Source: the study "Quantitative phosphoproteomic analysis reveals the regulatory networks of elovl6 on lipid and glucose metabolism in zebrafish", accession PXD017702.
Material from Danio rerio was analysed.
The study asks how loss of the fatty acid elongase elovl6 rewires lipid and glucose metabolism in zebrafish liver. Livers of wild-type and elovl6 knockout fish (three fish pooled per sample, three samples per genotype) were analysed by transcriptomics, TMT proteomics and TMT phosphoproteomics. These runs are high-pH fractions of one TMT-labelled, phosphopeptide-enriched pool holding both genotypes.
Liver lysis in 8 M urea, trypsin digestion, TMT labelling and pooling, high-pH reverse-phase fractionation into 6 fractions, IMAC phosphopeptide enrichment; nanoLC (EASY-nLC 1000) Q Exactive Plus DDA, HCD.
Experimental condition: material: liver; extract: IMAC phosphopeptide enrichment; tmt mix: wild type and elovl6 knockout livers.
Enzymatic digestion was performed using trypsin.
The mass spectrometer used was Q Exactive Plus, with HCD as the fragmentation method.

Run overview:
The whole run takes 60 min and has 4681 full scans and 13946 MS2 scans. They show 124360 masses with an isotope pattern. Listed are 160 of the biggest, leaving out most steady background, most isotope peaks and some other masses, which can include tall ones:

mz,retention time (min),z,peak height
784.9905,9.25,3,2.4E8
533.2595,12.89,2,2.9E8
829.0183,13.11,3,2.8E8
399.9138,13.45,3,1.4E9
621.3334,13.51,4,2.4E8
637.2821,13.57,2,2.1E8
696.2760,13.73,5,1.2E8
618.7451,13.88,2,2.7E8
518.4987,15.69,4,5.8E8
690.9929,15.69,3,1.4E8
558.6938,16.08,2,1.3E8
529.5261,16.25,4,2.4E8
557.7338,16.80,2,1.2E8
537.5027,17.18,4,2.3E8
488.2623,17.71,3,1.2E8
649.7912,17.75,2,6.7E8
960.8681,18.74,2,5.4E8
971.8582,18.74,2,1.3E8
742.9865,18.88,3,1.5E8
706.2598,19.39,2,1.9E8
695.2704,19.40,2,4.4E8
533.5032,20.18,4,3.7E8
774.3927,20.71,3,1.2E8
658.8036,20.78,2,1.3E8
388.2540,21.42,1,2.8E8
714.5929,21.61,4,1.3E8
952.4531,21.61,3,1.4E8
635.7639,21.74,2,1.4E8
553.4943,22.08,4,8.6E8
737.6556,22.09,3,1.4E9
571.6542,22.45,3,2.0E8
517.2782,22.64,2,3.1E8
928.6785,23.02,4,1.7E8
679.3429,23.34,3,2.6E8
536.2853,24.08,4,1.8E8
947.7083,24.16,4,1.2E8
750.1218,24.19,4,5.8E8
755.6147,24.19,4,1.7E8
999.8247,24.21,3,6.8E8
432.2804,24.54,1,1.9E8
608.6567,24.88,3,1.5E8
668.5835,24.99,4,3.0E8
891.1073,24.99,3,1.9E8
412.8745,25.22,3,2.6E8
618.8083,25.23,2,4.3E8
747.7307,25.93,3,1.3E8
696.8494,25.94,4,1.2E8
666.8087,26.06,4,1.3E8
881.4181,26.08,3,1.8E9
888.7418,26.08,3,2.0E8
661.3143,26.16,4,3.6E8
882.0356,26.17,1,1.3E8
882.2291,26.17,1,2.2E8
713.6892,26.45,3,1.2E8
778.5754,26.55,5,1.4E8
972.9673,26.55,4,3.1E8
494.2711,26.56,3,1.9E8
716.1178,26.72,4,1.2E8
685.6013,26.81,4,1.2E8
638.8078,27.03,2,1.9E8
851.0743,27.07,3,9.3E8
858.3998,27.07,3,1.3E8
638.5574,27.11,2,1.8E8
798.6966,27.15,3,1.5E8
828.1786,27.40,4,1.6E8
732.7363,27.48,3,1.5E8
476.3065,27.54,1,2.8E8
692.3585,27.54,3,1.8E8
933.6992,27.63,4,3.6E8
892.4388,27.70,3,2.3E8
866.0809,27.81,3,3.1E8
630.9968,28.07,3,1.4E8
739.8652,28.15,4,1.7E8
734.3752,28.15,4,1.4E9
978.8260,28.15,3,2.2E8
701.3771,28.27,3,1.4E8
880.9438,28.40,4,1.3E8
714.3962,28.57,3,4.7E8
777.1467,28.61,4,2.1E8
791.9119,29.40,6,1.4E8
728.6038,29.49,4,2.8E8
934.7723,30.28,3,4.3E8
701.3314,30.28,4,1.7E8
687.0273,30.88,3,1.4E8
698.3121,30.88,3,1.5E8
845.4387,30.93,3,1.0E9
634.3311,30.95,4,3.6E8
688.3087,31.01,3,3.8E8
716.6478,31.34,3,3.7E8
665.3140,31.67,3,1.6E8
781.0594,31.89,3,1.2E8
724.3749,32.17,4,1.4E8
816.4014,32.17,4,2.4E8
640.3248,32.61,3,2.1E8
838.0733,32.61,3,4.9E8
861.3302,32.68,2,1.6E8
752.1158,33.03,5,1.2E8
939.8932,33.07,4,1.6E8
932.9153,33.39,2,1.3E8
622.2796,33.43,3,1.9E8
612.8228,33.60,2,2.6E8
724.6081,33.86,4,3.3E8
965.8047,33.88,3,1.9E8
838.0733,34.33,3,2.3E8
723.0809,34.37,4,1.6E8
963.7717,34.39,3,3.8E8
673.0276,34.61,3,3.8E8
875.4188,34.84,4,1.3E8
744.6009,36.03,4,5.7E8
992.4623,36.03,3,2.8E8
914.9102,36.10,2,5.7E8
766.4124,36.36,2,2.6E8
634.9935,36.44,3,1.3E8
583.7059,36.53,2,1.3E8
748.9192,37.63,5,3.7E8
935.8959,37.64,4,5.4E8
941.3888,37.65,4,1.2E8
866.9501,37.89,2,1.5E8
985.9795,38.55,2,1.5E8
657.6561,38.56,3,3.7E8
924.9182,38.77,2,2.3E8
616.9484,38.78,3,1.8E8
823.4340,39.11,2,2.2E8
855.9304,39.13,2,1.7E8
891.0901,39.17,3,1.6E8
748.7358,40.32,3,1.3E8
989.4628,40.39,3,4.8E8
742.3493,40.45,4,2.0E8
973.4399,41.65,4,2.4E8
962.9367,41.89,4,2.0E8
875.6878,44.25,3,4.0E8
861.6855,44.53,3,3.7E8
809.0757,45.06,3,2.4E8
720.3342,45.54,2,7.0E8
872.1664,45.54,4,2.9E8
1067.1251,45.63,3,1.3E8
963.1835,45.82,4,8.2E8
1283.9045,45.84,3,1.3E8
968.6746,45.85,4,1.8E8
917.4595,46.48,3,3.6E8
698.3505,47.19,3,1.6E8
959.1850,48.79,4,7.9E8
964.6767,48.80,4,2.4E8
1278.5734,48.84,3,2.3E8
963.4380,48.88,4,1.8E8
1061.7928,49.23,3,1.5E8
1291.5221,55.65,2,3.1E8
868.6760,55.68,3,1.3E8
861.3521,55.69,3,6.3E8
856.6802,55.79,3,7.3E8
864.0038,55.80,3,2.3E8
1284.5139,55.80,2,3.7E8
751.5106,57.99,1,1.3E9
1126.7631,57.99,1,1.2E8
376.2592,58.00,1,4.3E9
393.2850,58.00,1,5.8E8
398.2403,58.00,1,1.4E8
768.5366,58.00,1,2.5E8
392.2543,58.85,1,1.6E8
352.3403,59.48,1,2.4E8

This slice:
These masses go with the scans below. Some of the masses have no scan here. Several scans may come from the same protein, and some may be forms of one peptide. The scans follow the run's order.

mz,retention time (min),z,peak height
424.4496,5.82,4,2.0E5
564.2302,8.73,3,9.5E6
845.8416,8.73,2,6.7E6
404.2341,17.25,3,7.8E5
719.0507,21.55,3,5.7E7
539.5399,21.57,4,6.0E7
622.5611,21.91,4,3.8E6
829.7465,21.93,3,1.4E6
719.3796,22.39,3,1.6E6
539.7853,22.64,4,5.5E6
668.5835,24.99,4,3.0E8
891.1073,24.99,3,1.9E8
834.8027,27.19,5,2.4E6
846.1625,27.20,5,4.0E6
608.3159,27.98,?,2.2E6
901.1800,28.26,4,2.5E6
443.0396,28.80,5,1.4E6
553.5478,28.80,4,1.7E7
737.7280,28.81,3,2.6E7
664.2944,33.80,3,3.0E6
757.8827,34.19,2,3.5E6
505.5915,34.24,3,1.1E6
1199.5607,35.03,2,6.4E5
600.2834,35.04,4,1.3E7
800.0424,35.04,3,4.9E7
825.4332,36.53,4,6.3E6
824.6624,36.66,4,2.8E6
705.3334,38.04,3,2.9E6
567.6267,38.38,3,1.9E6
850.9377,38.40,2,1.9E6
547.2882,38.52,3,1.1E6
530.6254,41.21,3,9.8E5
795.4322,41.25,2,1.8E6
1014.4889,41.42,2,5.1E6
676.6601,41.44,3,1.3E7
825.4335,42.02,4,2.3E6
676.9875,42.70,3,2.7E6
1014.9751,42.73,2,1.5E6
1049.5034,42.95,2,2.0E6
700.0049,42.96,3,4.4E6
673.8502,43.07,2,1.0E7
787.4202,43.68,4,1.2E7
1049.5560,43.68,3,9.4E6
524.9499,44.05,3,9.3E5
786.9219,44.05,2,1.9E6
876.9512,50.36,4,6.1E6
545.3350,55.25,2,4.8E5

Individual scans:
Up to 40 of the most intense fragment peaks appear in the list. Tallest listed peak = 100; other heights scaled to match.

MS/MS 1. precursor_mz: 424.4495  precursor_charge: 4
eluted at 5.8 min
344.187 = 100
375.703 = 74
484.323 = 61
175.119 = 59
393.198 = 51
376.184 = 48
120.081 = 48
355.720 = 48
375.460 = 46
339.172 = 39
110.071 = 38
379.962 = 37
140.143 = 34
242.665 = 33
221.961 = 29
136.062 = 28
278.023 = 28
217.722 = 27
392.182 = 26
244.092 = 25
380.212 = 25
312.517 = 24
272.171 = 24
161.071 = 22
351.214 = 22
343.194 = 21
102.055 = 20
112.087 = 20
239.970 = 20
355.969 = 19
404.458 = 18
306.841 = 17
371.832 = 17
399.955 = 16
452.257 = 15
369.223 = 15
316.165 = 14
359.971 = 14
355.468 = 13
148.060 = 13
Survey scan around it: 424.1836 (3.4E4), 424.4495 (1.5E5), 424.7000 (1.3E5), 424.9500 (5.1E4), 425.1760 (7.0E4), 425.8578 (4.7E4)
Labelled peaks: no assignments
Possible peptides: unidentified

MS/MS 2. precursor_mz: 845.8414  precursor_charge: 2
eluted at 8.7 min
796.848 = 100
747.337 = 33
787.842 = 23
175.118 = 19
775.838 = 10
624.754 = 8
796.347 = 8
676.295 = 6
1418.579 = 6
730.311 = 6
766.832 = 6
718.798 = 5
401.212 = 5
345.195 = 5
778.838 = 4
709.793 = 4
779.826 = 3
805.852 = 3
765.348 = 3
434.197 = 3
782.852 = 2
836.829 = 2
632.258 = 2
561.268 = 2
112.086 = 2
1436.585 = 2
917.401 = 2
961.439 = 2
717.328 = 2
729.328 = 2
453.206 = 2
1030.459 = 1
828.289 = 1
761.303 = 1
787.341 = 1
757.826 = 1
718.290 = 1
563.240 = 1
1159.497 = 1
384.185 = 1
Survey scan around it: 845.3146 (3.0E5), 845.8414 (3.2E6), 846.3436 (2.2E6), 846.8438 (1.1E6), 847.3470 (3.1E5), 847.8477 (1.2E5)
Labelled peaks: 175.118 y1, 434.197 y4, 563.240 y5, 345.195 b1, 561.268 b3, 676.295 b4, 961.439 b6, 632.258 y6-98, 761.303 y7-98, 917.401 y8-98, 624.754 y11-98^2, 1030.459 b7-98, 1159.497 b8-98, 1418.579 b11-98, 709.793 b11-98^2, 796.848 precursor-98^2, 836.829 precursor-18^2, 112.086 imm R-17
Possible peptides:
1) [+229.1629]-DSEDRES[+79.9663]EGSDR [very high, 99%]

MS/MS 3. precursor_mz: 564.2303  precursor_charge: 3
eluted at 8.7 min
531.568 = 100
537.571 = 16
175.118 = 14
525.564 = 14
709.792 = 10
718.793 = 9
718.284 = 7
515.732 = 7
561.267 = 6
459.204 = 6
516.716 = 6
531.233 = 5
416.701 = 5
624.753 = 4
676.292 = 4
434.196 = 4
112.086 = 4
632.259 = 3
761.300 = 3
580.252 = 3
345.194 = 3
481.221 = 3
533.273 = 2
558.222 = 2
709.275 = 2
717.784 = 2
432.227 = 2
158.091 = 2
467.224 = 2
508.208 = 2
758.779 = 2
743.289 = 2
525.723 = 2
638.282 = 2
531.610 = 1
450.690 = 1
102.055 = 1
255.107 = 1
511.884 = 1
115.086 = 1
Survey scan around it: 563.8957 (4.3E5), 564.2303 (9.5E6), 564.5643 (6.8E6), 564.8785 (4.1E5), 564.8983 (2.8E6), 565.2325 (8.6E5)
Same neutral mass as scan 2, at another charge and at about the same time. The peaks in common include scan 2's b1, b3, b4, y1 and y4.
Labelled peaks: 175.118 y1, 434.196 y4, 345.194 b1, 432.227 b2, 561.267 b3, 676.292 b4, 416.701 b5^2, 481.221 b6^2, 758.779 b11^2, 158.091 y1-17, 632.259 y6-98, 761.300 y7-98, 459.204 y8-98^2, 516.716 y9-98^2, 624.753 y11-98^2, 515.732 b7-98^2, 580.252 b8-98^2, 709.792 b11-98^2, 533.273 a3, 531.568 precursor-98^3, 558.222 precursor-18^3, 102.055 imm E, 112.086 imm R-17
Possible peptides:
1) [+229.1629]-DSEDRES[+79.9663]EGSDR [very high, 99%]

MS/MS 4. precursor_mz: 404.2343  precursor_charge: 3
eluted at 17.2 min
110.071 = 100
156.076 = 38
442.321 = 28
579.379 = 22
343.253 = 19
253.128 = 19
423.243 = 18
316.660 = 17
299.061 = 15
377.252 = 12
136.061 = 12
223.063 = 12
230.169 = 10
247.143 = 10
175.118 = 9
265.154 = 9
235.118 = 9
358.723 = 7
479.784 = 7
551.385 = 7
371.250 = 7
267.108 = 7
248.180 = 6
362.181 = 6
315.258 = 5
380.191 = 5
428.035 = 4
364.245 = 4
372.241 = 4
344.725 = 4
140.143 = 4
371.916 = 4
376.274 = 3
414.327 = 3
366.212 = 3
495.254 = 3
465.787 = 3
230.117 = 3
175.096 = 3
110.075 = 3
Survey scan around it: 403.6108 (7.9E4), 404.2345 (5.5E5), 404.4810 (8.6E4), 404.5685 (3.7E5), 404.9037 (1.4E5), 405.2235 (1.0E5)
Labelled peaks: 156.076 y1, 253.128 y2, 366.212 y3, 495.254 y4, 316.660 y5^2, 343.253 b1, 442.321 b2, 579.379 b3, 358.723 b4^2, 423.243 b5^2, 479.784 b6^2, 235.118 y2-18, 315.258 a1, 414.327 a2, 551.385 a3, 267.108 HE internal, 362.181 HEL-18 internal, 380.191 HEL internal, 110.071 imm H, 230.169 whole tag
Possible peptides:
1) [+229.1629]-LVHHELPH [very high, 99%]

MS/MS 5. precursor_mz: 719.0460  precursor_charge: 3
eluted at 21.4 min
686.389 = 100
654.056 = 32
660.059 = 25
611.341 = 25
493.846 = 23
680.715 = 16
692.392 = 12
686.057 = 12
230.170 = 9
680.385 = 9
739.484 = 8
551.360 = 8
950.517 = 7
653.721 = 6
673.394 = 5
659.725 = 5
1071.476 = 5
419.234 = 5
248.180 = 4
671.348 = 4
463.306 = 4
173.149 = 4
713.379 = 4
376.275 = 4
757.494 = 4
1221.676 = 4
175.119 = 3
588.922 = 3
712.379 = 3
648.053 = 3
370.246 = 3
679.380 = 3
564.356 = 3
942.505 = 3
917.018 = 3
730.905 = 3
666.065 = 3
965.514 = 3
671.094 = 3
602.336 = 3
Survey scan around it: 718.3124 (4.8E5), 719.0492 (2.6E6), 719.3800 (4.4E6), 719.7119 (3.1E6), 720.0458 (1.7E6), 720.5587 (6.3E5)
Labelled peaks: 376.275 y1, 493.846 y4^2, 551.360 y5^2, 673.394 y7^2, 730.905 y8^2, 712.379 b5-98, 1071.476 b8-98, 686.389 precursor-98^3, 713.379 precursor-17^3, 230.170 whole tag
Possible peptides:
1) [+229.1629]-ALNS[+79.9663]DEDDK[+229.1629]RPK[+229.1629] [high, 90%]

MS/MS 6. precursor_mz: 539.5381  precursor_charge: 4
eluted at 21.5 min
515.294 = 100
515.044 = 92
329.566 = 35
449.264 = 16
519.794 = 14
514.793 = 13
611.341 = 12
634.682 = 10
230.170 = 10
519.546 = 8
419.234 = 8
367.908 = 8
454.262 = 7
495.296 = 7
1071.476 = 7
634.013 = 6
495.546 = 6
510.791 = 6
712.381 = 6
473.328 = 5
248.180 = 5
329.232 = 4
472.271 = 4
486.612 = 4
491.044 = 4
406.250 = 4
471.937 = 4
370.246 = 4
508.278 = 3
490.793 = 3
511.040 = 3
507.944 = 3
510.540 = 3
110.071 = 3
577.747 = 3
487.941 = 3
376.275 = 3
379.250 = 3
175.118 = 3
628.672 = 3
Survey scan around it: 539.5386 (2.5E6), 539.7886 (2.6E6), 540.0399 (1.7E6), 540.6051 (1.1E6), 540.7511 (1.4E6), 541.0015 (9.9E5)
Labelled peaks: 376.275 y1, 473.328 y2, 329.566 y4^3, 367.908 y5^3, 406.250 y6^3, 449.264 y7^3, 712.381 b5-98, 1071.476 b8-98, 515.044 precursor-98^4, 230.170 whole tag, 515.294 precursor-98^4 iso1
Possible peptides:
1) [+229.1629]-ALNS[+79.9663]DEDDK[+229.1629]RPK[+229.1629] [very high, 98%]

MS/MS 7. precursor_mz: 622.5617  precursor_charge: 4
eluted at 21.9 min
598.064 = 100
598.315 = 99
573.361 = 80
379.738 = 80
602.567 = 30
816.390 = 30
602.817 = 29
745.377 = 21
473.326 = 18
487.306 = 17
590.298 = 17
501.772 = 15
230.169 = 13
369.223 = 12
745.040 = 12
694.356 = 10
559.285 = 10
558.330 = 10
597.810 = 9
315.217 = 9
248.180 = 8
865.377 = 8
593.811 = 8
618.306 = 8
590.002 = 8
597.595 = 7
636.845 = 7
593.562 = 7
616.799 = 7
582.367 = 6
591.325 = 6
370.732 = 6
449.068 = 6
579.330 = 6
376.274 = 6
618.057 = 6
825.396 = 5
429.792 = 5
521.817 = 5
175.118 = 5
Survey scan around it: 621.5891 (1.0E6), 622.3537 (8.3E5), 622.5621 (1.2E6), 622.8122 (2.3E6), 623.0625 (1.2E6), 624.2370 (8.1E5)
Labelled peaks: 376.274 y1, 473.326 y2, 315.217 y3^2, 379.738 y4^2, 501.772 y6^2, 559.285 y7^2, 616.799 y8^2, 429.792 b4^2, 487.306 b5^2, 865.377 b11^2, 370.732 y4-18^2, 521.817 b6-98^2, 579.330 b7-98^2, 636.845 b8-98^2, 694.356 b9-98^2, 816.390 b11-98^2, 598.064 precursor-98^4, 618.057 precursor-18^4, 618.306 precursor-17^4, 230.169 whole tag, 598.315 precursor-98^4 iso1
Possible peptides:
1) [+229.1629]-SK[+229.1629]ALDS[+79.9663]DDDEDERPK[+229.1629] [very high, 98%]

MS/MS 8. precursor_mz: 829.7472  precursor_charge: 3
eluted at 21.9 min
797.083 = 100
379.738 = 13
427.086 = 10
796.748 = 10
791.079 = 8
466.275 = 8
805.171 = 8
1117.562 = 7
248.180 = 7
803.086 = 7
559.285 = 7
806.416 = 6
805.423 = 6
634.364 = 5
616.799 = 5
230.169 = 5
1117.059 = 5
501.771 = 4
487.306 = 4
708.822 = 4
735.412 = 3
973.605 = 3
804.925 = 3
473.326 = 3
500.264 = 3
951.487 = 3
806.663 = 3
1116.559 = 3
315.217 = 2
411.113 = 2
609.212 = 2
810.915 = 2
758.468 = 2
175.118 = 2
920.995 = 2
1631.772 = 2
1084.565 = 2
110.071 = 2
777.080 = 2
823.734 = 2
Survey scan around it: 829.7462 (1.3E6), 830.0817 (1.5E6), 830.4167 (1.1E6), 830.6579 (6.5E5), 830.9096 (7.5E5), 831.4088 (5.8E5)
The same neutral mass as scan 7, in a different charge state and at about the same time. The peaks in common include that scan's b5^2, y2, y3^2, y4^2, y6^2, y7^2 and y8^2.
Labelled peaks: 473.326 y2, 315.217 y3^2, 758.468 y4, 379.738 y4^2, 501.771 y6^2, 1117.562 y7, 559.285 y7^2, 616.799 y8^2, 973.605 b5, 487.306 b5^2, 708.822 y10-98^2, 1631.772 b11-98, 797.083 precursor-98^3, 823.734 precursor-18^3, 230.169 whole tag
Possible peptides:
1) [+229.1629]-SK[+229.1629]ALDS[+79.9663]DDDEDERPK[+229.1629] [very high, 99%]

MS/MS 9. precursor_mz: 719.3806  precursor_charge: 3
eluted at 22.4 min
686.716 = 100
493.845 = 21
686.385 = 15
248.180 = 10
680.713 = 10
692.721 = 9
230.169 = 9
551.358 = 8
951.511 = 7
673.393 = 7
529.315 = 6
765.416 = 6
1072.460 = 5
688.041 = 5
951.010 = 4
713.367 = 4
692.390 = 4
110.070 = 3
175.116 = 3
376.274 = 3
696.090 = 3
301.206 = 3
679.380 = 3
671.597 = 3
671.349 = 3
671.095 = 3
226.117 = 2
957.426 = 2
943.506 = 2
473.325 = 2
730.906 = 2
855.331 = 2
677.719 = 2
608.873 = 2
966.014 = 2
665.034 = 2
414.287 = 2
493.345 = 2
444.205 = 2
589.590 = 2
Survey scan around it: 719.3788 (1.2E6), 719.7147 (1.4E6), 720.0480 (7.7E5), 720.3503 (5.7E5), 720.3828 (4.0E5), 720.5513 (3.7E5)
Compared with scan 5, this peptide measures about 1.00 Da heavier. Recurring here: that scan's y1, y4^2, y5^2, y7^2 and y8^2.
Labelled peaks: 376.274 y1, 473.325 y2, 493.845 y4^2, 551.358 y5^2, 608.873 y6^2, 673.393 y7^2, 730.906 y8^2, 301.206 b1, 414.287 b2, 529.315 b3, 765.416 y9-98^2, 957.426 b7-98, 1072.460 b8-98, 686.716 precursor-98^3, 713.367 precursor-18^3, 230.169 whole tag
Possible peptides:
1) [+229.1629]-ALN[+0.9840]S[+79.9663]DEDDK[+229.1629]RPK[+229.1629] [high, 90%]

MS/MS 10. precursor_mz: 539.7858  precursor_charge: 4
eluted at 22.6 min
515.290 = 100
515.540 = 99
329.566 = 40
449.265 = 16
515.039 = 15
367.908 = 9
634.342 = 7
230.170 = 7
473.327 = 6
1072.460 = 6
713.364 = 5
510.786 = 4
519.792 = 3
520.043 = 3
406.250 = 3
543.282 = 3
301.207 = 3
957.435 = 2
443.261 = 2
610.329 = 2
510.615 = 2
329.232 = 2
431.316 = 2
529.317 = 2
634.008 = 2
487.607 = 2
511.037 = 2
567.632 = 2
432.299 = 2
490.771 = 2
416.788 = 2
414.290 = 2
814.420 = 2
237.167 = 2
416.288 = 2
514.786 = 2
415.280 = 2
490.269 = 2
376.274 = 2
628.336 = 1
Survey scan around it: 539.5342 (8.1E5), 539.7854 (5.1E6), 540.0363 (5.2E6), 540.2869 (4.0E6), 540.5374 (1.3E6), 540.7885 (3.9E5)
Same neutral mass as scan 9, at another charge and at about the same time. The peaks in common include that scan's b1, b2, b3, y1 and y2.
Labelled peaks: 376.274 y1, 473.327 y2, 237.167 y2^2, 329.566 y4^3, 367.908 y5^3, 406.250 y6^3, 449.265 y7^3, 487.607 y8^3, 301.207 b1, 414.290 b2, 529.317 b3, 713.364 b5-98, 957.435 b7-98, 1072.460 b8-98, 515.290 precursor-98^4, 230.170 whole tag, 515.540 precursor-98^4 iso1
Possible peptides:
1) [+229.1629]-ALN[+0.9840]S[+79.9663]DEDDK[+229.1629]RPK[+229.1629] [high, 90%]

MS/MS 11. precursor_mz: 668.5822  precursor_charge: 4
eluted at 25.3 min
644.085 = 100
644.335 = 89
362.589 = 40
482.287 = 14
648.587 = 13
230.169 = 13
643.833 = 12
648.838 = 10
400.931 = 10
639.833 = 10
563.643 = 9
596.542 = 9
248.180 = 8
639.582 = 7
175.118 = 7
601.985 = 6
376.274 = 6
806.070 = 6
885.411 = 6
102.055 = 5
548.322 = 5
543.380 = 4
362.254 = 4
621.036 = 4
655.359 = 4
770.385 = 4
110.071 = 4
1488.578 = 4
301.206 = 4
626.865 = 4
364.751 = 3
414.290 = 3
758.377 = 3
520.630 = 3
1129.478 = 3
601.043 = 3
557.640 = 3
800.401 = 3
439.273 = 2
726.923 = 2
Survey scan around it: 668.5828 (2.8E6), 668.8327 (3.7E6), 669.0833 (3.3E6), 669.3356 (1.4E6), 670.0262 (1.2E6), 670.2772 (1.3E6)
Labelled peaks: 175.118 y1, 364.751 y4^2, 543.380 y5^2, 362.589 y5^3, 400.931 y6^3, 439.273 y7^3, 482.287 y8^3, 520.630 y9^3, 563.643 y10^3, 601.985 y11^3, 301.206 b1, 414.290 b2, 655.359 b5-98, 770.385 b6-98, 885.411 b7-98, 1129.478 b9-98, 1488.578 b12-98, 644.085 precursor-98^4, 102.055 imm E, 230.169 whole tag, 644.335 precursor-98^4 iso1
Possible peptides:
1) [+229.1629]-ALGS[+79.9663]DDDEDEDDK[+229.1629]PVK[+229.1629]R [very high, 99%]

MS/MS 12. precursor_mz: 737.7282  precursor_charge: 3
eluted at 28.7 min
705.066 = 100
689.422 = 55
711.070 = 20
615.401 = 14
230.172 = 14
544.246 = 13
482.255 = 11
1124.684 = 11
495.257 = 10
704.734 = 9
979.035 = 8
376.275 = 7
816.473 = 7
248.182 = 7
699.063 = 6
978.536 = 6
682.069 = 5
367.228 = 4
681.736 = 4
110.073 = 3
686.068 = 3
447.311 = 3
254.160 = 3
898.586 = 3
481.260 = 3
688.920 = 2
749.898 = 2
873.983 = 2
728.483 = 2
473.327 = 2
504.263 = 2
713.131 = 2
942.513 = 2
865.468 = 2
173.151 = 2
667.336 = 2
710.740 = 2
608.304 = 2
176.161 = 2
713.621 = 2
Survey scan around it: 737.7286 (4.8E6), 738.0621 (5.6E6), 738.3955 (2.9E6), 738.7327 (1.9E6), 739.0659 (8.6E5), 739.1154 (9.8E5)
Labelled peaks: 376.275 y1, 447.311 y2, 615.401 y4, 728.483 y5, 898.586 y7, 1124.684 y9, 689.422 y11^2, 865.468 y14^2, 367.228 b1, 482.255 b2, 667.336 b4, 544.246 b7^2, 816.473 y14-98^2, 873.983 y15-98^2, 495.257 b7-98^2, 608.304 b9-98^2, 749.898 b12-98^2, 705.066 precursor-98^3, 254.160 PR internal, 110.073 imm H, 230.172 whole tag
Possible peptides:
1) [+229.1629]-HDGQS[+79.9663]PRPEGLLPAAK[+229.1629] [very high, 99%]

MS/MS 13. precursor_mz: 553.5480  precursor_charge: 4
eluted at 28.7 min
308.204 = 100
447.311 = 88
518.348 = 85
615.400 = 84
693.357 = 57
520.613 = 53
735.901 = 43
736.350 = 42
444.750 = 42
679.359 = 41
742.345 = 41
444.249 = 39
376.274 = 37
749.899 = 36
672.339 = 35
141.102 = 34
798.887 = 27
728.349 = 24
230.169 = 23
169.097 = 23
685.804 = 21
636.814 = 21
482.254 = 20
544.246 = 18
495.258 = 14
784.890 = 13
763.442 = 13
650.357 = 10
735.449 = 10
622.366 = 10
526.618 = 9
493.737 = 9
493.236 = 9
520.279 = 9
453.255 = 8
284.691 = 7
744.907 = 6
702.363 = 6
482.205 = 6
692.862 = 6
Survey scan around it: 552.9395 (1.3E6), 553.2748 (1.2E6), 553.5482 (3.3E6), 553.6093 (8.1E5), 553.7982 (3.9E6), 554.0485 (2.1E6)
Same neutral mass as scan 12, in a different charge state and at about the same time. The peaks in common include scan 12's b2, b7^2, y1, y2 and y4.
Labelled peaks: 376.274 y1, 447.311 y2, 518.348 y3, 615.400 y4, 308.204 y4^2, 482.254 b2, 544.246 b7^2, 685.804 b10^2, 742.345 b11^2, 798.887 b12^2, 736.350 b5-98, 495.258 b7-98^2, 636.814 b10-98^2, 693.357 b11-98^2, 749.899 b12-98^2, 141.102 PA-28 internal, 169.097 PA internal, 650.357 PRPEGL internal, 230.169 whole tag
Possible peptides:
1) [+229.1629]-HDGQS[+79.9663]PRPEGLLPAAK[+229.1629] [very high, 99%]

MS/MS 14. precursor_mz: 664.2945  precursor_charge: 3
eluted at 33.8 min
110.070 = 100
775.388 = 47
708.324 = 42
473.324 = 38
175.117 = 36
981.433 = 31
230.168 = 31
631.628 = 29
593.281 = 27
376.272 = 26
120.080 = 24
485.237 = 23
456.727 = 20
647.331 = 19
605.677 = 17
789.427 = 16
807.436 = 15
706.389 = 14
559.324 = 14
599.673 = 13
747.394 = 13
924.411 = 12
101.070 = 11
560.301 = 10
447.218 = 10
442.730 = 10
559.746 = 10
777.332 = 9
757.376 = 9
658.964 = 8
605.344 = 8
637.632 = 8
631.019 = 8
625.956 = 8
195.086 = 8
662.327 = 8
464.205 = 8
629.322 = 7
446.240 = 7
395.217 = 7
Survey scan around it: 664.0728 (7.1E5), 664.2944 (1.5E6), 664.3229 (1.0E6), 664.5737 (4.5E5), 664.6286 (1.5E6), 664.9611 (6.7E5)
Labelled peaks: 175.117 y1, 464.205 y4, 708.324 y6, 447.218 b2, 560.301 b3, 647.331 b4, 775.388 b5, 456.727 b6^2, 485.237 b7^2, 924.411 y8-98, 981.433 y9-98, 559.746 y10-98^2, 629.322 b4-18, 757.376 b5-18, 593.281 b9-98^2, 747.394 a5, 631.628 precursor-98^3, 195.086 HG internal, 101.070 imm Q, 110.070 imm H, 120.080 imm F, 230.168 whole tag
Possible peptides:
1) [+229.1629]-GC[+57.0215]LSQHGFS[+79.9663]PFSSDR [very high, 99%]

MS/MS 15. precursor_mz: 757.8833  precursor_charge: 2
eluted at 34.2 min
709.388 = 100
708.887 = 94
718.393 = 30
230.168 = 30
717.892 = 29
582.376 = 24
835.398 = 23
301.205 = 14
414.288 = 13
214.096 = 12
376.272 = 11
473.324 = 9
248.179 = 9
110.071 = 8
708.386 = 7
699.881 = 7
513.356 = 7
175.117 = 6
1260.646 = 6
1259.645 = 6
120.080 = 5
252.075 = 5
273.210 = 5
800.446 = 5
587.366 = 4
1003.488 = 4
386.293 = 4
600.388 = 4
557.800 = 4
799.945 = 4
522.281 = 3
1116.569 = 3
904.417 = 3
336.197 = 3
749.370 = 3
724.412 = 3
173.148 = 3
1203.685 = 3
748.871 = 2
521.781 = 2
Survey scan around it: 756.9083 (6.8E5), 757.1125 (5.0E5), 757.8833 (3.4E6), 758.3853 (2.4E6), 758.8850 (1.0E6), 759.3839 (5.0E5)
Labelled peaks: 175.117 y1, 835.398 y9, 301.205 b1, 414.288 b2, 513.356 b3, 904.417 y10-98, 1003.488 y11-98, 1116.569 y12-98, 582.376 b4-98, 273.210 a1, 386.293 a2, 708.887 precursor-98^2, 748.871 precursor-18^2, 120.080 imm F, 230.168 whole tag, 709.388 precursor-98^2 iso1, 749.370 precursor-18^2 iso1
Possible peptides:
1) [+229.1629]-ALVS[+79.9663]PGGSFASGR [high, 90%]

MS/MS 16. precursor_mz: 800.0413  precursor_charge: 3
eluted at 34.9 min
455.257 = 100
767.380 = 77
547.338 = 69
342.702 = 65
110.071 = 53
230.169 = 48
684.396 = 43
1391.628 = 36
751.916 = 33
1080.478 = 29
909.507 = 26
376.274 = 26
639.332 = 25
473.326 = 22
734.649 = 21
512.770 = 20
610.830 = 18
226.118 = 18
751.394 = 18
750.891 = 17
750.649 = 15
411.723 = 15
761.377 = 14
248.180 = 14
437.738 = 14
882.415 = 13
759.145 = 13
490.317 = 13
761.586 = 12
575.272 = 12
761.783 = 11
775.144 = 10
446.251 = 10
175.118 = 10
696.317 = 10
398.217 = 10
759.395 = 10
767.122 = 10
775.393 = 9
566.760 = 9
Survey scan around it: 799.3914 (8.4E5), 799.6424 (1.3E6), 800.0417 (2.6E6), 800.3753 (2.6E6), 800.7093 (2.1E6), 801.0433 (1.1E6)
Labelled peaks: 376.274 y1, 490.317 y2, 547.338 y3, 684.396 y4, 342.702 y4^2, 909.507 y6, 455.257 y6^2, 512.770 y7^2, 610.830 y9^2, 639.332 b3, 882.415 b5, 398.217 y5-17^2, 1080.478 b7-98, 1391.628 b10-98, 767.380 precursor-98^3, 226.118 PQ internal, 110.071 imm H, 230.169 whole tag
Possible peptides:
1) [+229.1629]-FFDENES[+79.9663]PVDPQHGNK[+229.1629] [very high, 99%]

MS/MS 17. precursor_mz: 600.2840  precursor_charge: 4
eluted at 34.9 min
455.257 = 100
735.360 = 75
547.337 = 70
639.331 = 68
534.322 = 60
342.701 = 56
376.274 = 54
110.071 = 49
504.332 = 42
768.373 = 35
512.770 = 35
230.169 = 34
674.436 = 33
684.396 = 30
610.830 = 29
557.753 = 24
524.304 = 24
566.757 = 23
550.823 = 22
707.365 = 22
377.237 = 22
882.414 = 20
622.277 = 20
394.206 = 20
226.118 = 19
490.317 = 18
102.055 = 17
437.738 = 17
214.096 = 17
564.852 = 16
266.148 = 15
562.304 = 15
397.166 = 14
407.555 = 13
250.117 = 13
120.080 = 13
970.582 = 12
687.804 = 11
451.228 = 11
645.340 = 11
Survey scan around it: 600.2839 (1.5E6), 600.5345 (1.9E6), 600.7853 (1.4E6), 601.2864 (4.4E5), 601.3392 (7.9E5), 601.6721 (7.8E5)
The same neutral mass as scan 16, at another charge and at about the same time. The peaks in common include that scan's y1, y2, y3, y4, y4^2, y6^2, y7^2 and y9^2.
Labelled peaks: 376.274 y1, 490.317 y2, 547.337 y3, 684.396 y4, 342.701 y4^2, 455.257 y6^2, 512.770 y7^2, 562.304 y8^2, 610.830 y9^2, 407.555 y9^3, 377.237 b1, 524.304 b2, 639.331 b3, 768.373 b4, 882.414 b5, 645.340 y10-98^2, 226.118 PQ internal, 102.055 imm E, 110.071 imm H, 120.080 imm F, 230.169 whole tag
Possible peptides:
1) [+229.1629]-FFDENES[+79.9663]PVDPQHGNK[+229.1629] [very high, 99%]

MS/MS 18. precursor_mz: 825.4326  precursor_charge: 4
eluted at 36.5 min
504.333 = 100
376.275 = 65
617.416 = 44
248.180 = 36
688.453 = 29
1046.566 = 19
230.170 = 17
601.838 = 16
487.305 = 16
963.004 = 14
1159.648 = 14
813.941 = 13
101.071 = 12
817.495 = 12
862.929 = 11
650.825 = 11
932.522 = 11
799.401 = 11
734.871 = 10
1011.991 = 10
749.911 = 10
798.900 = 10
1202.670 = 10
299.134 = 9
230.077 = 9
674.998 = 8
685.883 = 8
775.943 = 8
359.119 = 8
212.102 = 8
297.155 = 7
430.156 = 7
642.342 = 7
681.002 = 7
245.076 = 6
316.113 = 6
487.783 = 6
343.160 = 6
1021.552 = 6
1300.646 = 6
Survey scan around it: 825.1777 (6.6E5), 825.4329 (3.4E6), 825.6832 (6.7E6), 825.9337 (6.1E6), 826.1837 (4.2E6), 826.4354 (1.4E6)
Labelled peaks: 376.275 y1, 504.333 y2, 617.416 y3, 688.453 y4, 817.495 y5, 932.522 y6, 1046.566 y7, 1159.648 y8, 1300.646 b9, 650.825 b9^2, 734.871 b11^2, 798.900 b12^2, 862.929 b13^2, 487.305 y2-17, 487.783 b7-98^2, 1202.670 b9-98, 601.838 b9-98^2, 685.883 b11-98^2, 749.911 b12-98^2, 813.941 b13-98^2, 1011.991 b16-18^2, 1021.552 b17-98^2, 230.077 ND internal, 245.076 DE internal, 297.155 PAQ internal, 316.113 DEA internal, 343.160 IND internal, 359.119 NDE internal, 430.156 NDEA internal, 101.071 imm Q, 230.170 whole tag, 799.401 b12^2 iso1
Possible peptides:
1) [+229.1629]-SLPS[+79.9663]LHQVEPAQQSQTVINDEAIQK[+229.1629] [moderate, 65%]
2) [+229.1629]-S[+79.9663]LPSLHQVEPAQQSQTVINDEAIQK[+229.1629] [very low, 35%]
Localization is not certain.

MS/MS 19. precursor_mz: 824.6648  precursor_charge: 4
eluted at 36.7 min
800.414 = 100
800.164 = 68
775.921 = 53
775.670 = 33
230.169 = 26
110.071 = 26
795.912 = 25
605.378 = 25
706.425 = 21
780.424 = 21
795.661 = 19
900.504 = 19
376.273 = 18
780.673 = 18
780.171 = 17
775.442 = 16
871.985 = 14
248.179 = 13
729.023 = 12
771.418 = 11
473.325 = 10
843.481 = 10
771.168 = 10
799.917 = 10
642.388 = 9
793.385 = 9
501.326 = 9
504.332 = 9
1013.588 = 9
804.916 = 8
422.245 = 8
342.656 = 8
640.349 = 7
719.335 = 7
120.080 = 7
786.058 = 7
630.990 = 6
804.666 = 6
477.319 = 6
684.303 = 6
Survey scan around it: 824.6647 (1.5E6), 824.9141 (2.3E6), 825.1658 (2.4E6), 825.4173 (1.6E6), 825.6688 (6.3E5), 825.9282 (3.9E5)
Labelled peaks: 376.273 y1, 477.319 y2, 605.378 y4, 706.425 y5, 843.481 y6, 422.245 y6^2, 900.504 y7, 1013.588 y8, 640.349 y10^2, 684.303 b3, 342.656 b3^2, 871.985 y15-18^2, 719.335 b11-98^2, 800.164 precursor-98^4, 110.071 imm H, 230.169 whole tag, 800.414 precursor-98^4 iso1
Possible peptides:
1) [+229.1629]-S[+79.9663]MRPIQSSATS[+79.9663]PAISIHELGHTGATK[+229.1629] [low, 45%]
2) [+229.1629]-S[+79.9663]MRPIQSS[+79.9663]ATSPAISIHELGHTGATK[+229.1629] [very low, 10%]
3) [+229.1629]-S[+79.9663]MRPIQS[+79.9663]SATSPAISIHELGHTGATK[+229.1629] [very low, 10%]
Localization is not certain.

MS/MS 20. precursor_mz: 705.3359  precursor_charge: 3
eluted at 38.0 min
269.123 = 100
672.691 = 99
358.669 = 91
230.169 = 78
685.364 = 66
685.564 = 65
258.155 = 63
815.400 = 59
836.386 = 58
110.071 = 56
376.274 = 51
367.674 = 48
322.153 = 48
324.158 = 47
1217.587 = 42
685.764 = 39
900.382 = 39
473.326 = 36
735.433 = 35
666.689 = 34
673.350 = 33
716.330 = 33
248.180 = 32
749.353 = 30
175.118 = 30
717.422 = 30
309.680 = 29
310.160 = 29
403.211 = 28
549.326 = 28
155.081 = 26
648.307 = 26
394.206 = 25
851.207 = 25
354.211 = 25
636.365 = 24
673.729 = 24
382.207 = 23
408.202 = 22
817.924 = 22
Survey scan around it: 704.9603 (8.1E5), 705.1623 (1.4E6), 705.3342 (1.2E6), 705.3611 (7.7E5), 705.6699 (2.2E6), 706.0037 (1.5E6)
Labelled peaks: 175.118 y1, 322.153 y2, 900.382 y8, 324.158 b3^2, 367.674 b4^2, 258.155 y2-64, 648.307 y6-64, 749.353 y7-64, 836.386 y8-64, 1217.587 y12-64, 636.365 b4-98, 716.330 b4-18, 358.669 b4-18^2, 735.433 b5-98, 815.400 b5-18, 408.202 b5-18^2, 269.123 PGN internal, 382.207 PGNL internal, 110.071 imm H, 230.169 whole tag
Possible peptides:
1) [+229.1629]-S[+79.9663]LHSVPGNLSTAFGDM[+15.9949]R [high, 90%]

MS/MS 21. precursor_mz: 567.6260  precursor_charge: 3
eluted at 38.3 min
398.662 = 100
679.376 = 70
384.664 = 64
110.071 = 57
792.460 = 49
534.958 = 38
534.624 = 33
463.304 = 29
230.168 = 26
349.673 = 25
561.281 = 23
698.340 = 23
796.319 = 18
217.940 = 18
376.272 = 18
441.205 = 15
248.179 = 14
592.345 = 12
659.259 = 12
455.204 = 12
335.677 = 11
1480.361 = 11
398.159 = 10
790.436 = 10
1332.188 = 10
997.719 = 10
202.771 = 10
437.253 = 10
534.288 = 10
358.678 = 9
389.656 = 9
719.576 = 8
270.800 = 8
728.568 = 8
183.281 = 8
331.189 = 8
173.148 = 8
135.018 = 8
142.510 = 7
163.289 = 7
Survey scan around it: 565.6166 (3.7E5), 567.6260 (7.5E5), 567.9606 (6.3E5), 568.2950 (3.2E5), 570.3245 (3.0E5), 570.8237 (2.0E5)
Labelled peaks: 376.272 y1, 463.304 y2, 592.345 y3, 679.376 y4, 792.460 y5, 659.259 b3, 796.319 b4, 398.662 b4^2, 455.204 b5^2, 331.189 y4-18^2, 561.281 b3-98, 698.340 b4-98, 349.673 b4-98^2, 389.656 b4-18^2, 534.958 precursor-98^3, 110.071 imm H, 230.168 whole tag
Possible peptides:
1) [+229.1629]-S[+79.9663]FDHLISESK[+229.1629] [very high, 99%]

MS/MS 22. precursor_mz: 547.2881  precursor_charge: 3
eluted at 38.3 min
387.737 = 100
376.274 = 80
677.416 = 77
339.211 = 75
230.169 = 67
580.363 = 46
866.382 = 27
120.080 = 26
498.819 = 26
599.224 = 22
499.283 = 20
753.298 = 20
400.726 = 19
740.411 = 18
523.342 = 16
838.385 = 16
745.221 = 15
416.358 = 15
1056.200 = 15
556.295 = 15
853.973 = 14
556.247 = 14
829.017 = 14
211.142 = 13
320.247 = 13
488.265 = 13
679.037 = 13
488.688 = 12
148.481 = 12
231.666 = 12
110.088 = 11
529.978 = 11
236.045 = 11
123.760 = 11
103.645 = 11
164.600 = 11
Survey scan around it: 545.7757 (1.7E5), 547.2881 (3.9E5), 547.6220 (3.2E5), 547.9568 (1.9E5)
Labelled peaks: 376.274 y1, 523.342 y2, 580.363 y3, 677.416 y4, 339.211 y4^2, 387.737 y5^2, 599.224 b3, 753.298 b5, 866.382 b6, 838.385 a6, 211.142 LP internal, 120.080 imm F, 230.169 whole tag
Possible peptides:
1) [+229.1629]-SS[+79.9663]DPGLPPGFK[+229.1629] [moderate, 65%]
2) [+229.1629]-S[+79.9663]SDPGLPPGFK[+229.1629] [very low, 35%]
Localization is not certain.

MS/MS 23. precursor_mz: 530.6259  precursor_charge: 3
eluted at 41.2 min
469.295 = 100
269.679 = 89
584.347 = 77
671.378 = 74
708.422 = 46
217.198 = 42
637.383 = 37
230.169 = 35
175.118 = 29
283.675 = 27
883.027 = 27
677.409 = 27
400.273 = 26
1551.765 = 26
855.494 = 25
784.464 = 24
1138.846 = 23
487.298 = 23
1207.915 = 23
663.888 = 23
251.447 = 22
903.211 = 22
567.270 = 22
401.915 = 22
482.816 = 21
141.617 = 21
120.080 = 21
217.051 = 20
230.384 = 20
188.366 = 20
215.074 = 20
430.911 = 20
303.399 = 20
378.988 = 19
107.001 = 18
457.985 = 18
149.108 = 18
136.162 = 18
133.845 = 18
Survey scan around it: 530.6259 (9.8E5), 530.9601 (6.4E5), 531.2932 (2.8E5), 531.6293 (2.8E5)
Labelled peaks: 175.118 y1, 487.298 y4, 584.347 y5, 671.378 y6, 784.464 y7, 855.494 y8, 400.273 b2, 567.270 b3, 469.295 b3-98, 637.383 b5-98, 708.422 b6-98, 230.169 whole tag
Possible peptides:
1) [+229.1629]-GLS[+79.9663]PAALSPALQR [very high, 99%]

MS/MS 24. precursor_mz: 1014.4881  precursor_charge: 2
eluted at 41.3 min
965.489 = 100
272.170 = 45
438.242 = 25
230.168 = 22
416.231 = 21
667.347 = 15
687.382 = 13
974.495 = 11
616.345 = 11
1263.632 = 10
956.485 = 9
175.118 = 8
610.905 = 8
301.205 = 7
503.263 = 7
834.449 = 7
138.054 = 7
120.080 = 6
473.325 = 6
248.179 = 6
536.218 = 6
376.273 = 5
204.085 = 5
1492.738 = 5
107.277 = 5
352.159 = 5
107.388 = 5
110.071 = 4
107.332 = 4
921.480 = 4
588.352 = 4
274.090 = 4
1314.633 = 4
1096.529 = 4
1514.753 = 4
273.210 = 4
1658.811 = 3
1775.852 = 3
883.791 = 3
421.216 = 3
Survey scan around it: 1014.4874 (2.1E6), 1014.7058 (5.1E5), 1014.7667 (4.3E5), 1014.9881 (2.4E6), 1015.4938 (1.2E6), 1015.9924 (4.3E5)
Labelled peaks: 175.118 y1, 272.170 y2, 536.218 y4, 301.205 b1, 416.231 b2, 503.263 b3, 616.345 b4, 687.382 b5, 834.449 b6, 921.480 b7, 1263.632 b10, 1492.738 b12, 438.242 y4-98, 667.347 y6-98, 1096.529 y10-98, 1314.633 y12-98, 1514.753 y14-98, 1658.811 b14-98, 273.210 a1, 588.352 a4, 965.489 precursor-98^2, 120.080 imm F, 230.168 whole tag
Possible peptides:
1) [+229.1629]-ADSLAFSLNDTQPS[+79.9663]PR [very high, 99%]

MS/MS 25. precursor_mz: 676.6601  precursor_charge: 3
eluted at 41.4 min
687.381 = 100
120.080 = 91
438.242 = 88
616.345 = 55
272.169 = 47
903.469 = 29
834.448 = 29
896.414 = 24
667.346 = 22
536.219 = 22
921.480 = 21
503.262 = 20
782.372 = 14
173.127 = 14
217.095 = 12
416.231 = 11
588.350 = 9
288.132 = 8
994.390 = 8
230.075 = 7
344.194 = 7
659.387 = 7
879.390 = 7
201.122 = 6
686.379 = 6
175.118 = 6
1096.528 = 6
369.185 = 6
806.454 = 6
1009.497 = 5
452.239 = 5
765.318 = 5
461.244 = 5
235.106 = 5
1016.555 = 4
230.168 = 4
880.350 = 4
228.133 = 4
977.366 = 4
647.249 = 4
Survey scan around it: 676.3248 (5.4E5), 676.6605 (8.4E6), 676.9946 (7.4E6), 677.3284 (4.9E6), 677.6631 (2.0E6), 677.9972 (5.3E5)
Same neutral mass as scan 24, at another charge and at about the same time. Recurring here: scan 24's b3, b4, b5, b6, b7, y1, y2 and y4.
Labelled peaks: 175.118 y1, 272.169 y2, 536.219 y4, 765.318 y6, 880.350 y7, 994.390 y8, 416.231 b2, 503.262 b3, 616.345 b4, 687.381 b5, 834.448 b6, 921.480 b7, 438.242 y4-98, 647.249 y5-17, 667.346 y6-98, 782.372 y7-98, 896.414 y8-98, 977.366 y8-17, 1009.497 y9-98, 1096.528 y10-98, 903.469 b7-18, 1016.555 b8-18, 588.350 a4, 659.387 a5, 806.454 a6, 173.127 SL-28 internal, 201.122 SL internal, 217.095 FS-18 internal, 228.133 LN internal, 230.075 ND internal, 235.106 FS internal, 120.080 imm F, 230.168 whole tag
Possible peptides:
1) [+229.1629]-ADSLAFSLNDTQPS[+79.9663]PR [very high, 99%]

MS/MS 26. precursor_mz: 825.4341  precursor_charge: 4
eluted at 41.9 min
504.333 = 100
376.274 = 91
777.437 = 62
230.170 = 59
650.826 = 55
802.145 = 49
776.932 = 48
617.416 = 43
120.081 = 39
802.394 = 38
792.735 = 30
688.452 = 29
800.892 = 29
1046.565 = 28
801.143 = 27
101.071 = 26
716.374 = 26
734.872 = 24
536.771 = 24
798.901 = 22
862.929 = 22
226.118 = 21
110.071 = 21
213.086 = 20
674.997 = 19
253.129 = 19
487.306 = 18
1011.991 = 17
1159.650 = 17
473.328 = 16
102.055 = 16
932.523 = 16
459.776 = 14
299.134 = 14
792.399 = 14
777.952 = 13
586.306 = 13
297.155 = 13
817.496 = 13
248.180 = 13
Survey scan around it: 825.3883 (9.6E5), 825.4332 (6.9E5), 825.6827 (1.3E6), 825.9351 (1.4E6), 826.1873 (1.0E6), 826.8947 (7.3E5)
Labelled peaks: 376.274 y1, 504.333 y2, 617.416 y3, 688.452 y4, 817.496 y5, 932.523 y6, 1046.565 y7, 1159.650 y8, 536.771 b7^2, 586.306 b8^2, 650.826 b9^2, 734.872 b11^2, 798.901 b12^2, 862.929 b13^2, 487.306 y2-17, 1011.991 b16-18^2, 297.155 PAQ internal, 101.071 imm Q, 102.055 imm E, 110.071 imm H, 230.170 whole tag
Possible peptides:
1) [+229.1629]-SLPS[+79.9663]LHQVEPAQQSQTVINDEAIQK[+229.1629] [moderate, 65%]
2) [+229.1629]-S[+79.9663]LPSLHQVEPAQQSQTVINDEAIQK[+229.1629] [very low, 30%]
Localization is not certain.

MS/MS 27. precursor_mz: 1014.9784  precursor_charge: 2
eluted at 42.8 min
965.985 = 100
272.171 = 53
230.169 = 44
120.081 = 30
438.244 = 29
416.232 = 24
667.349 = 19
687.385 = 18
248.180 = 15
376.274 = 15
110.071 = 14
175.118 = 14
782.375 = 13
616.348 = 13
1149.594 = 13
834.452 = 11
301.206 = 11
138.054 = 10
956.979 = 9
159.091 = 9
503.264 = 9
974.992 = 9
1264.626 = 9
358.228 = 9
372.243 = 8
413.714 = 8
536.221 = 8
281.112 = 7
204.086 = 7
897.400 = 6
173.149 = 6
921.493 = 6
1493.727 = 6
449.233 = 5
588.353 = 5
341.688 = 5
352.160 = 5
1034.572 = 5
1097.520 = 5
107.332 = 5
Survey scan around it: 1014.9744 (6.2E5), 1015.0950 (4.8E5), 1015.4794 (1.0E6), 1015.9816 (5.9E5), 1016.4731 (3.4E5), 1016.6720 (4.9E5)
Relative to scan 24, the neutral mass is about 0.98 Da heavier. Recurring here: that scan's b3, b4, b5, b6, b7, y1, y2 and y4. Shifted by that mass: that scan's b10 to 1264.626, b12 to 1493.727.
Labelled peaks: 175.118 y1, 272.171 y2, 536.221 y4, 301.206 b1, 416.232 b2, 503.264 b3, 616.348 b4, 687.385 b5, 834.452 b6, 921.493 b7, 1034.572 b8, 1149.594 b9, 1264.626 b10, 1493.727 b12, 438.244 y4-98, 667.349 y6-98, 782.375 y7-98, 897.400 y8-98, 1097.520 y10-98, 588.353 a4, 965.985 precursor-98^2, 120.081 imm F, 230.169 whole tag
Possible peptides:
1) [+229.1629]-ADSLAFSLN[+0.9840]DTQPS[+79.9663]PR [high, 90%]

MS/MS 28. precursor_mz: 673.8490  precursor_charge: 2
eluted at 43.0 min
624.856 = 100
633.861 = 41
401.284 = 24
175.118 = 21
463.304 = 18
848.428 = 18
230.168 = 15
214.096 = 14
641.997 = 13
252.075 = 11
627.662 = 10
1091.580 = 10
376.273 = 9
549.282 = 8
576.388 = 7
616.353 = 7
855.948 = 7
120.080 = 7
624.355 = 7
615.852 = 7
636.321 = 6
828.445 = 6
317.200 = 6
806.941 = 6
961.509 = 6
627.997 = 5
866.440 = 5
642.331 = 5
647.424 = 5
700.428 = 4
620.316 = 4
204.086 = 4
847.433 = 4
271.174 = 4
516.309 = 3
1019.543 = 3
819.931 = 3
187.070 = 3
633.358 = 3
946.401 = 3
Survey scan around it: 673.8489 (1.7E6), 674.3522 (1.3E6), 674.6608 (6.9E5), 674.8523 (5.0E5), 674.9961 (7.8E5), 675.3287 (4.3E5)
Labelled peaks: 175.118 y1, 401.284 y3, 516.309 y4, 700.428 y6, 317.200 b1, 946.401 b6, 271.174 y2-17, 549.282 b3-98, 620.316 b4-98, 848.428 b6-98, 961.509 b7-98, 624.856 precursor-98^2, 230.168 whole tag
Possible peptides:
1) [+229.1629]-SYS[+79.9663]AIDLIR [high, 85%]
2) [+229.1629]-SYS[+79.9663]ALDLLR [very low, 10%]
The I/L forms fit the peaks equally well.

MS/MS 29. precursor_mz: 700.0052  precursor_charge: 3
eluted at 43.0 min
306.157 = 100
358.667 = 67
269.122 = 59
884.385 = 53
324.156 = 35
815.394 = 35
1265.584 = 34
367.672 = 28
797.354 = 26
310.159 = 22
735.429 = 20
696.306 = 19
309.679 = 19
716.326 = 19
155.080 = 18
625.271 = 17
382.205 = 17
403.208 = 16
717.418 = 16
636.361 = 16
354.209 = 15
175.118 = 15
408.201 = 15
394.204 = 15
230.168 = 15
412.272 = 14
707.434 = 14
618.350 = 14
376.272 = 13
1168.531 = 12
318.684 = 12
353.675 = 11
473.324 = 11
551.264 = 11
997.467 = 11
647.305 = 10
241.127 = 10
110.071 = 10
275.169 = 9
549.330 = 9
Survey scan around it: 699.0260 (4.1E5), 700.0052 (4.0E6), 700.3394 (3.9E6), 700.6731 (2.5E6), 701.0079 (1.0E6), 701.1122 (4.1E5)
Relative to scan 20, this peptide measures about 15.99 Da lighter. Recurring here: scan 20's b3^2, b4^2 and y1. Shifted by that mass: scan 20's y2 to 306.157, y8 to 884.385.
Labelled peaks: 175.118 y1, 306.157 y2, 625.271 y5, 696.306 y6, 797.354 y7, 884.385 y8, 997.467 y9, 1168.531 y11, 1265.584 y12, 647.305 b3, 324.156 b3^2, 367.672 b4^2, 551.264 b8^2, 412.272 b2-98, 549.330 b3-98, 275.169 b3-98^2, 636.361 b4-98, 716.326 b4-18, 318.684 b4-98^2, 358.667 b4-18^2, 735.429 b5-98, 815.394 b5-18, 408.201 b5-18^2, 155.080 PG internal, 269.122 PGN internal, 382.205 PGNL internal, 110.071 imm H, 230.168 whole tag
Possible peptides:
1) [+229.1629]-S[+79.9663]LHSVPGNLSTAFGDMR [very high, 99%]

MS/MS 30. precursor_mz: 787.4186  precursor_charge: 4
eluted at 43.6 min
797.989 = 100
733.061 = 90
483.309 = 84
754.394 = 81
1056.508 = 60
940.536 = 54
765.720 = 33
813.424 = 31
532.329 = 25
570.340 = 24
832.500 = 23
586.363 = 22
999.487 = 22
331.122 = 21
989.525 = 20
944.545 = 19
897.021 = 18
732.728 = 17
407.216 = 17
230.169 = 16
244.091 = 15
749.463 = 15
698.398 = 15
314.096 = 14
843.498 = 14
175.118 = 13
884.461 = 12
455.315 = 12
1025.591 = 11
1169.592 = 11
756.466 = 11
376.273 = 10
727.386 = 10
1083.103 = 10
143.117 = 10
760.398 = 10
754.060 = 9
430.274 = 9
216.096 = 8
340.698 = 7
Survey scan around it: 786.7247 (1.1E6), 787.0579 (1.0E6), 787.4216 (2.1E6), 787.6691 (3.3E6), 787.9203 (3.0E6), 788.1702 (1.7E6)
Labelled peaks: 175.118 y1, 430.274 y4, 586.363 y6, 756.466 y8, 843.498 y9, 944.545 y10, 749.463 y13^2, 797.989 y14^2, 532.329 y14^3, 989.525 y17^2, 483.309 b3, 570.340 b4, 698.398 b5, 813.424 b6, 884.461 b7, 999.487 b8, 1056.508 b9, 1169.592 b10, 832.500 y15-98^2, 897.021 y16-98^2, 940.536 y17-98^2, 1083.103 y20-98^2, 455.315 a3, 216.096 SQ internal, 244.091 QD internal, 331.122 SQD internal, 230.169 whole tag
Possible peptides:
1) [+229.1629]-GPVSQDADGISES[+79.9663]PPK[+229.1629]VTSGLGVAALR [very high, 98%]

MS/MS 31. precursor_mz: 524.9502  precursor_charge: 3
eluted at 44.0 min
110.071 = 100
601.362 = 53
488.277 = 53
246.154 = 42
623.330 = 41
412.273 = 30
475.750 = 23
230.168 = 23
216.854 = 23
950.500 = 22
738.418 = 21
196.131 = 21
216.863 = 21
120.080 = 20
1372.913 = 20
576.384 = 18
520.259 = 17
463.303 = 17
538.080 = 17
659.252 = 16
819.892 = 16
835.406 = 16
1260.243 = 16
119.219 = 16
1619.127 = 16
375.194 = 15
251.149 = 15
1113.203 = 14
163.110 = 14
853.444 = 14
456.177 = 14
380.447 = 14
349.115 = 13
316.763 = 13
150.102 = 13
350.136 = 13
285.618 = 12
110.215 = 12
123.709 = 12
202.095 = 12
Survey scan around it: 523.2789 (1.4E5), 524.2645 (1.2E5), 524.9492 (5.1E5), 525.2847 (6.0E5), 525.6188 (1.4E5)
Labelled peaks: 246.154 y2, 375.194 y3, 488.277 y4, 601.362 y5, 738.418 y6, 853.444 y7, 950.500 y8, 475.750 y8^2, 623.330 b3, 835.406 b5, 412.273 b2-98, 251.149 HL internal, 110.071 imm H, 230.168 whole tag
Possible peptides:
1) [+229.1629]-S[+79.9663]LLPDHLLEAR [very high, 99%]

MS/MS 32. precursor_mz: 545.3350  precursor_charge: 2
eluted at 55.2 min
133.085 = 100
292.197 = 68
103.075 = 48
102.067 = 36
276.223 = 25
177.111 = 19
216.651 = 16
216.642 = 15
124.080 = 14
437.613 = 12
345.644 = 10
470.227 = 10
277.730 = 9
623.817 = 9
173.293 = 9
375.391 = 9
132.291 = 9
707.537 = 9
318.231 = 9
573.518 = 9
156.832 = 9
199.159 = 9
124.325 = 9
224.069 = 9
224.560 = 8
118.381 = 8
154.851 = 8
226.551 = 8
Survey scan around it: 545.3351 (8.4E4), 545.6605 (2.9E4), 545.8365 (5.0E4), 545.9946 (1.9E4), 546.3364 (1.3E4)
Labelled peaks: no assignments
Possible peptides: unidentified

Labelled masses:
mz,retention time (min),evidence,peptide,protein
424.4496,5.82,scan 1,no label,-
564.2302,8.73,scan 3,[+229.1629]-DSEDRES[+79.9663]EGSDR,Uncharacterized protein isoform X1 (A0AC58ISR3)
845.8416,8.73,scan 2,[+229.1629]-DSEDRES[+79.9663]EGSDR,Uncharacterized protein isoform X1 (A0AC58ISR3)
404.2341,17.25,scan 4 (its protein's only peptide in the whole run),[+229.1629]-LVHHELPH,cox5b2 (rests on one peptide)
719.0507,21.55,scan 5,[+229.1629]-ALNS[+79.9663]DEDDK[+229.1629]RPK[+229.1629],iws1
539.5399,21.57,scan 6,[+229.1629]-ALNS[+79.9663]DEDDK[+229.1629]RPK[+229.1629],iws1
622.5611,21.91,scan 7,[+229.1629]-SK[+229.1629]ALDS[+79.9663]DDDEDERPK[+229.1629],iws1
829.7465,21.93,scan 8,[+229.1629]-SK[+229.1629]ALDS[+79.9663]DDDEDERPK[+229.1629],iws1
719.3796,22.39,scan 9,[+229.1629]-ALN[+0.9840]S[+79.9663]DEDDK[+229.1629]RPK[+229.1629],iws1
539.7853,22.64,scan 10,[+229.1629]-ALN[+0.9840]S[+79.9663]DEDDK[+229.1629]RPK[+229.1629],iws1
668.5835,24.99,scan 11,[+229.1629]-ALGS[+79.9663]DDDEDEDDK[+229.1629]PVK[+229.1629]R,iws1
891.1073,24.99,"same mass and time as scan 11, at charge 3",[+229.1629]-ALGS[+79.9663]DDDEDEDDK[+229.1629]PVK[+229.1629]R,iws1
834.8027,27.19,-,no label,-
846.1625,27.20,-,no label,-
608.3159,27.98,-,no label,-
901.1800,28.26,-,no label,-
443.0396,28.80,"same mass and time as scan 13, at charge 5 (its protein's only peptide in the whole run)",[+229.1629]-HDGQS[+79.9663]PRPEGLLPAAK[+229.1629],taf3 (rests on one peptide)
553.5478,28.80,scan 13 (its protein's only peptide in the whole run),[+229.1629]-HDGQS[+79.9663]PRPEGLLPAAK[+229.1629],taf3 (rests on one peptide)
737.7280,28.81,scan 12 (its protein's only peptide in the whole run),[+229.1629]-HDGQS[+79.9663]PRPEGLLPAAK[+229.1629],taf3 (rests on one peptide)
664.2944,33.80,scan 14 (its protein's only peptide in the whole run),[+229.1629]-GC[+57.0215]LSQHGFS[+79.9663]PFSSDR,tcp11l1 (rests on one peptide)
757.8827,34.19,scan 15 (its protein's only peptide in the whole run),[+229.1629]-ALVS[+79.9663]PGGSFASGR,pard3ba (rests on one peptide)
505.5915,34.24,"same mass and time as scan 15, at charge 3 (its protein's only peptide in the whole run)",[+229.1629]-ALVS[+79.9663]PGGSFASGR,pard3ba (rests on one peptide)
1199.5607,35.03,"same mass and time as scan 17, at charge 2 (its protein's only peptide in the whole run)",[+229.1629]-FFDENES[+79.9663]PVDPQHGNK[+229.1629],golm2 (rests on one peptide)
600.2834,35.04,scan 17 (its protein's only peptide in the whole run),[+229.1629]-FFDENES[+79.9663]PVDPQHGNK[+229.1629],golm2 (rests on one peptide)
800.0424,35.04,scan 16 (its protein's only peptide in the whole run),[+229.1629]-FFDENES[+79.9663]PVDPQHGNK[+229.1629],golm2 (rests on one peptide)
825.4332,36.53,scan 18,[+229.1629]-SLPS[+79.9663]LHQVEPAQQSQTVINDEAIQK[+229.1629] (site uncertain),mtfr1
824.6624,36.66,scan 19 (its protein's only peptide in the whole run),[+229.1629]-S[+79.9663]MRPIQSSATS[+79.9663]PAISIHELGHTGATK[+229.1629] (only a guess),"phka2, if the peptide is right (rests on one peptide)"
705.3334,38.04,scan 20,[+229.1629]-S[+79.9663]LHSVPGNLSTAFGDM[+15.9949]R,si:dkey-91m11.5
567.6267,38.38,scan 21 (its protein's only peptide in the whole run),[+229.1629]-S[+79.9663]FDHLISESK[+229.1629],nf1a (rests on one peptide)
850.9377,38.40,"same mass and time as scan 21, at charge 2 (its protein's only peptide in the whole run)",[+229.1629]-S[+79.9663]FDHLISESK[+229.1629],nf1a (rests on one peptide)
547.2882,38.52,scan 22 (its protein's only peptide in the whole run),[+229.1629]-SS[+79.9663]DPGLPPGFK[+229.1629] (site uncertain),cad (rests on one peptide)
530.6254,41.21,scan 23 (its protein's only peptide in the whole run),[+229.1629]-GLS[+79.9663]PAALSPALQR,ess2 (rests on one peptide)
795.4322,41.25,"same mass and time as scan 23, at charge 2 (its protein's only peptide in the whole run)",[+229.1629]-GLS[+79.9663]PAALSPALQR,ess2 (rests on one peptide)
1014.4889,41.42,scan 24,[+229.1629]-ADSLAFSLNDTQPS[+79.9663]PR,Uncharacterized protein isoform X1 (A0AC58ISR3)
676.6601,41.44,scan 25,[+229.1629]-ADSLAFSLNDTQPS[+79.9663]PR,Uncharacterized protein isoform X1 (A0AC58ISR3)
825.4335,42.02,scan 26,[+229.1629]-SLPS[+79.9663]LHQVEPAQQSQTVINDEAIQK[+229.1629] (site uncertain),mtfr1
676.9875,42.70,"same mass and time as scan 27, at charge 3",[+229.1629]-ADSLAFSLN[+0.9840]DTQPS[+79.9663]PR,Uncharacterized protein isoform X1 (A0AC58ISR3)
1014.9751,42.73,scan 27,[+229.1629]-ADSLAFSLN[+0.9840]DTQPS[+79.9663]PR,Uncharacterized protein isoform X1 (A0AC58ISR3)
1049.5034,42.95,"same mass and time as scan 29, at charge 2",[+229.1629]-S[+79.9663]LHSVPGNLSTAFGDMR,si:dkey-91m11.5
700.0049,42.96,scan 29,[+229.1629]-S[+79.9663]LHSVPGNLSTAFGDMR,si:dkey-91m11.5
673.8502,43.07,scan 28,[+229.1629]-SYS[+79.9663]AIDLIR,mtfr1 (or a close relative)
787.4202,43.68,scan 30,[+229.1629]-GPVSQDADGISES[+79.9663]PPK[+229.1629]VTSGLGVAALR,si:dkey-91m11.5
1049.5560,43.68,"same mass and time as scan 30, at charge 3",[+229.1629]-GPVSQDADGISES[+79.9663]PPK[+229.1629]VTSGLGVAALR,si:dkey-91m11.5
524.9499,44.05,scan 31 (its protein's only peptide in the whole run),[+229.1629]-S[+79.9663]LLPDHLLEAR,osbpl11 (rests on one peptide)
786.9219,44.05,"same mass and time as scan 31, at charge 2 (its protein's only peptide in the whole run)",[+229.1629]-S[+79.9663]LLPDHLLEAR,osbpl11 (rests on one peptide)
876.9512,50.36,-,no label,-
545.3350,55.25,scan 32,no label,-

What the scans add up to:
- Scans 2, 3, 24, 25 and 27: 2 peptides of Uncharacterized protein isoform X1 (LOC100001114, A0AC58ISR3). These scans cover residues 234-245 and 410-425 of its 1237 residues.
- Scans 5, 6, 7, 8, 9, 10 and 11: 3 peptides of Protein IWS1 homolog isoform X1 (iws1, A0A8M1RRH3). These scans cover residues 224-235, 299-313 and 372-388 of its 824 residues.
- Scans 18, 26 and 28: 2 peptides of Mitochondrial fission regulator 1 (mtfr1, F1RCE7). These scans cover residues 108-132 and 195-203 of its 318 residues. 1 of the peptides could also come from a close relative.
- Scans 20, 29 and 30: 2 peptides of PH_BCR_vertebrate and RhoGAP_Bcr domain-containing protein isoform X1 (si:dkey-91m11.5, A0AC58G7I7). These scans cover residues 165-191 and 253-269 of its 1291 residues.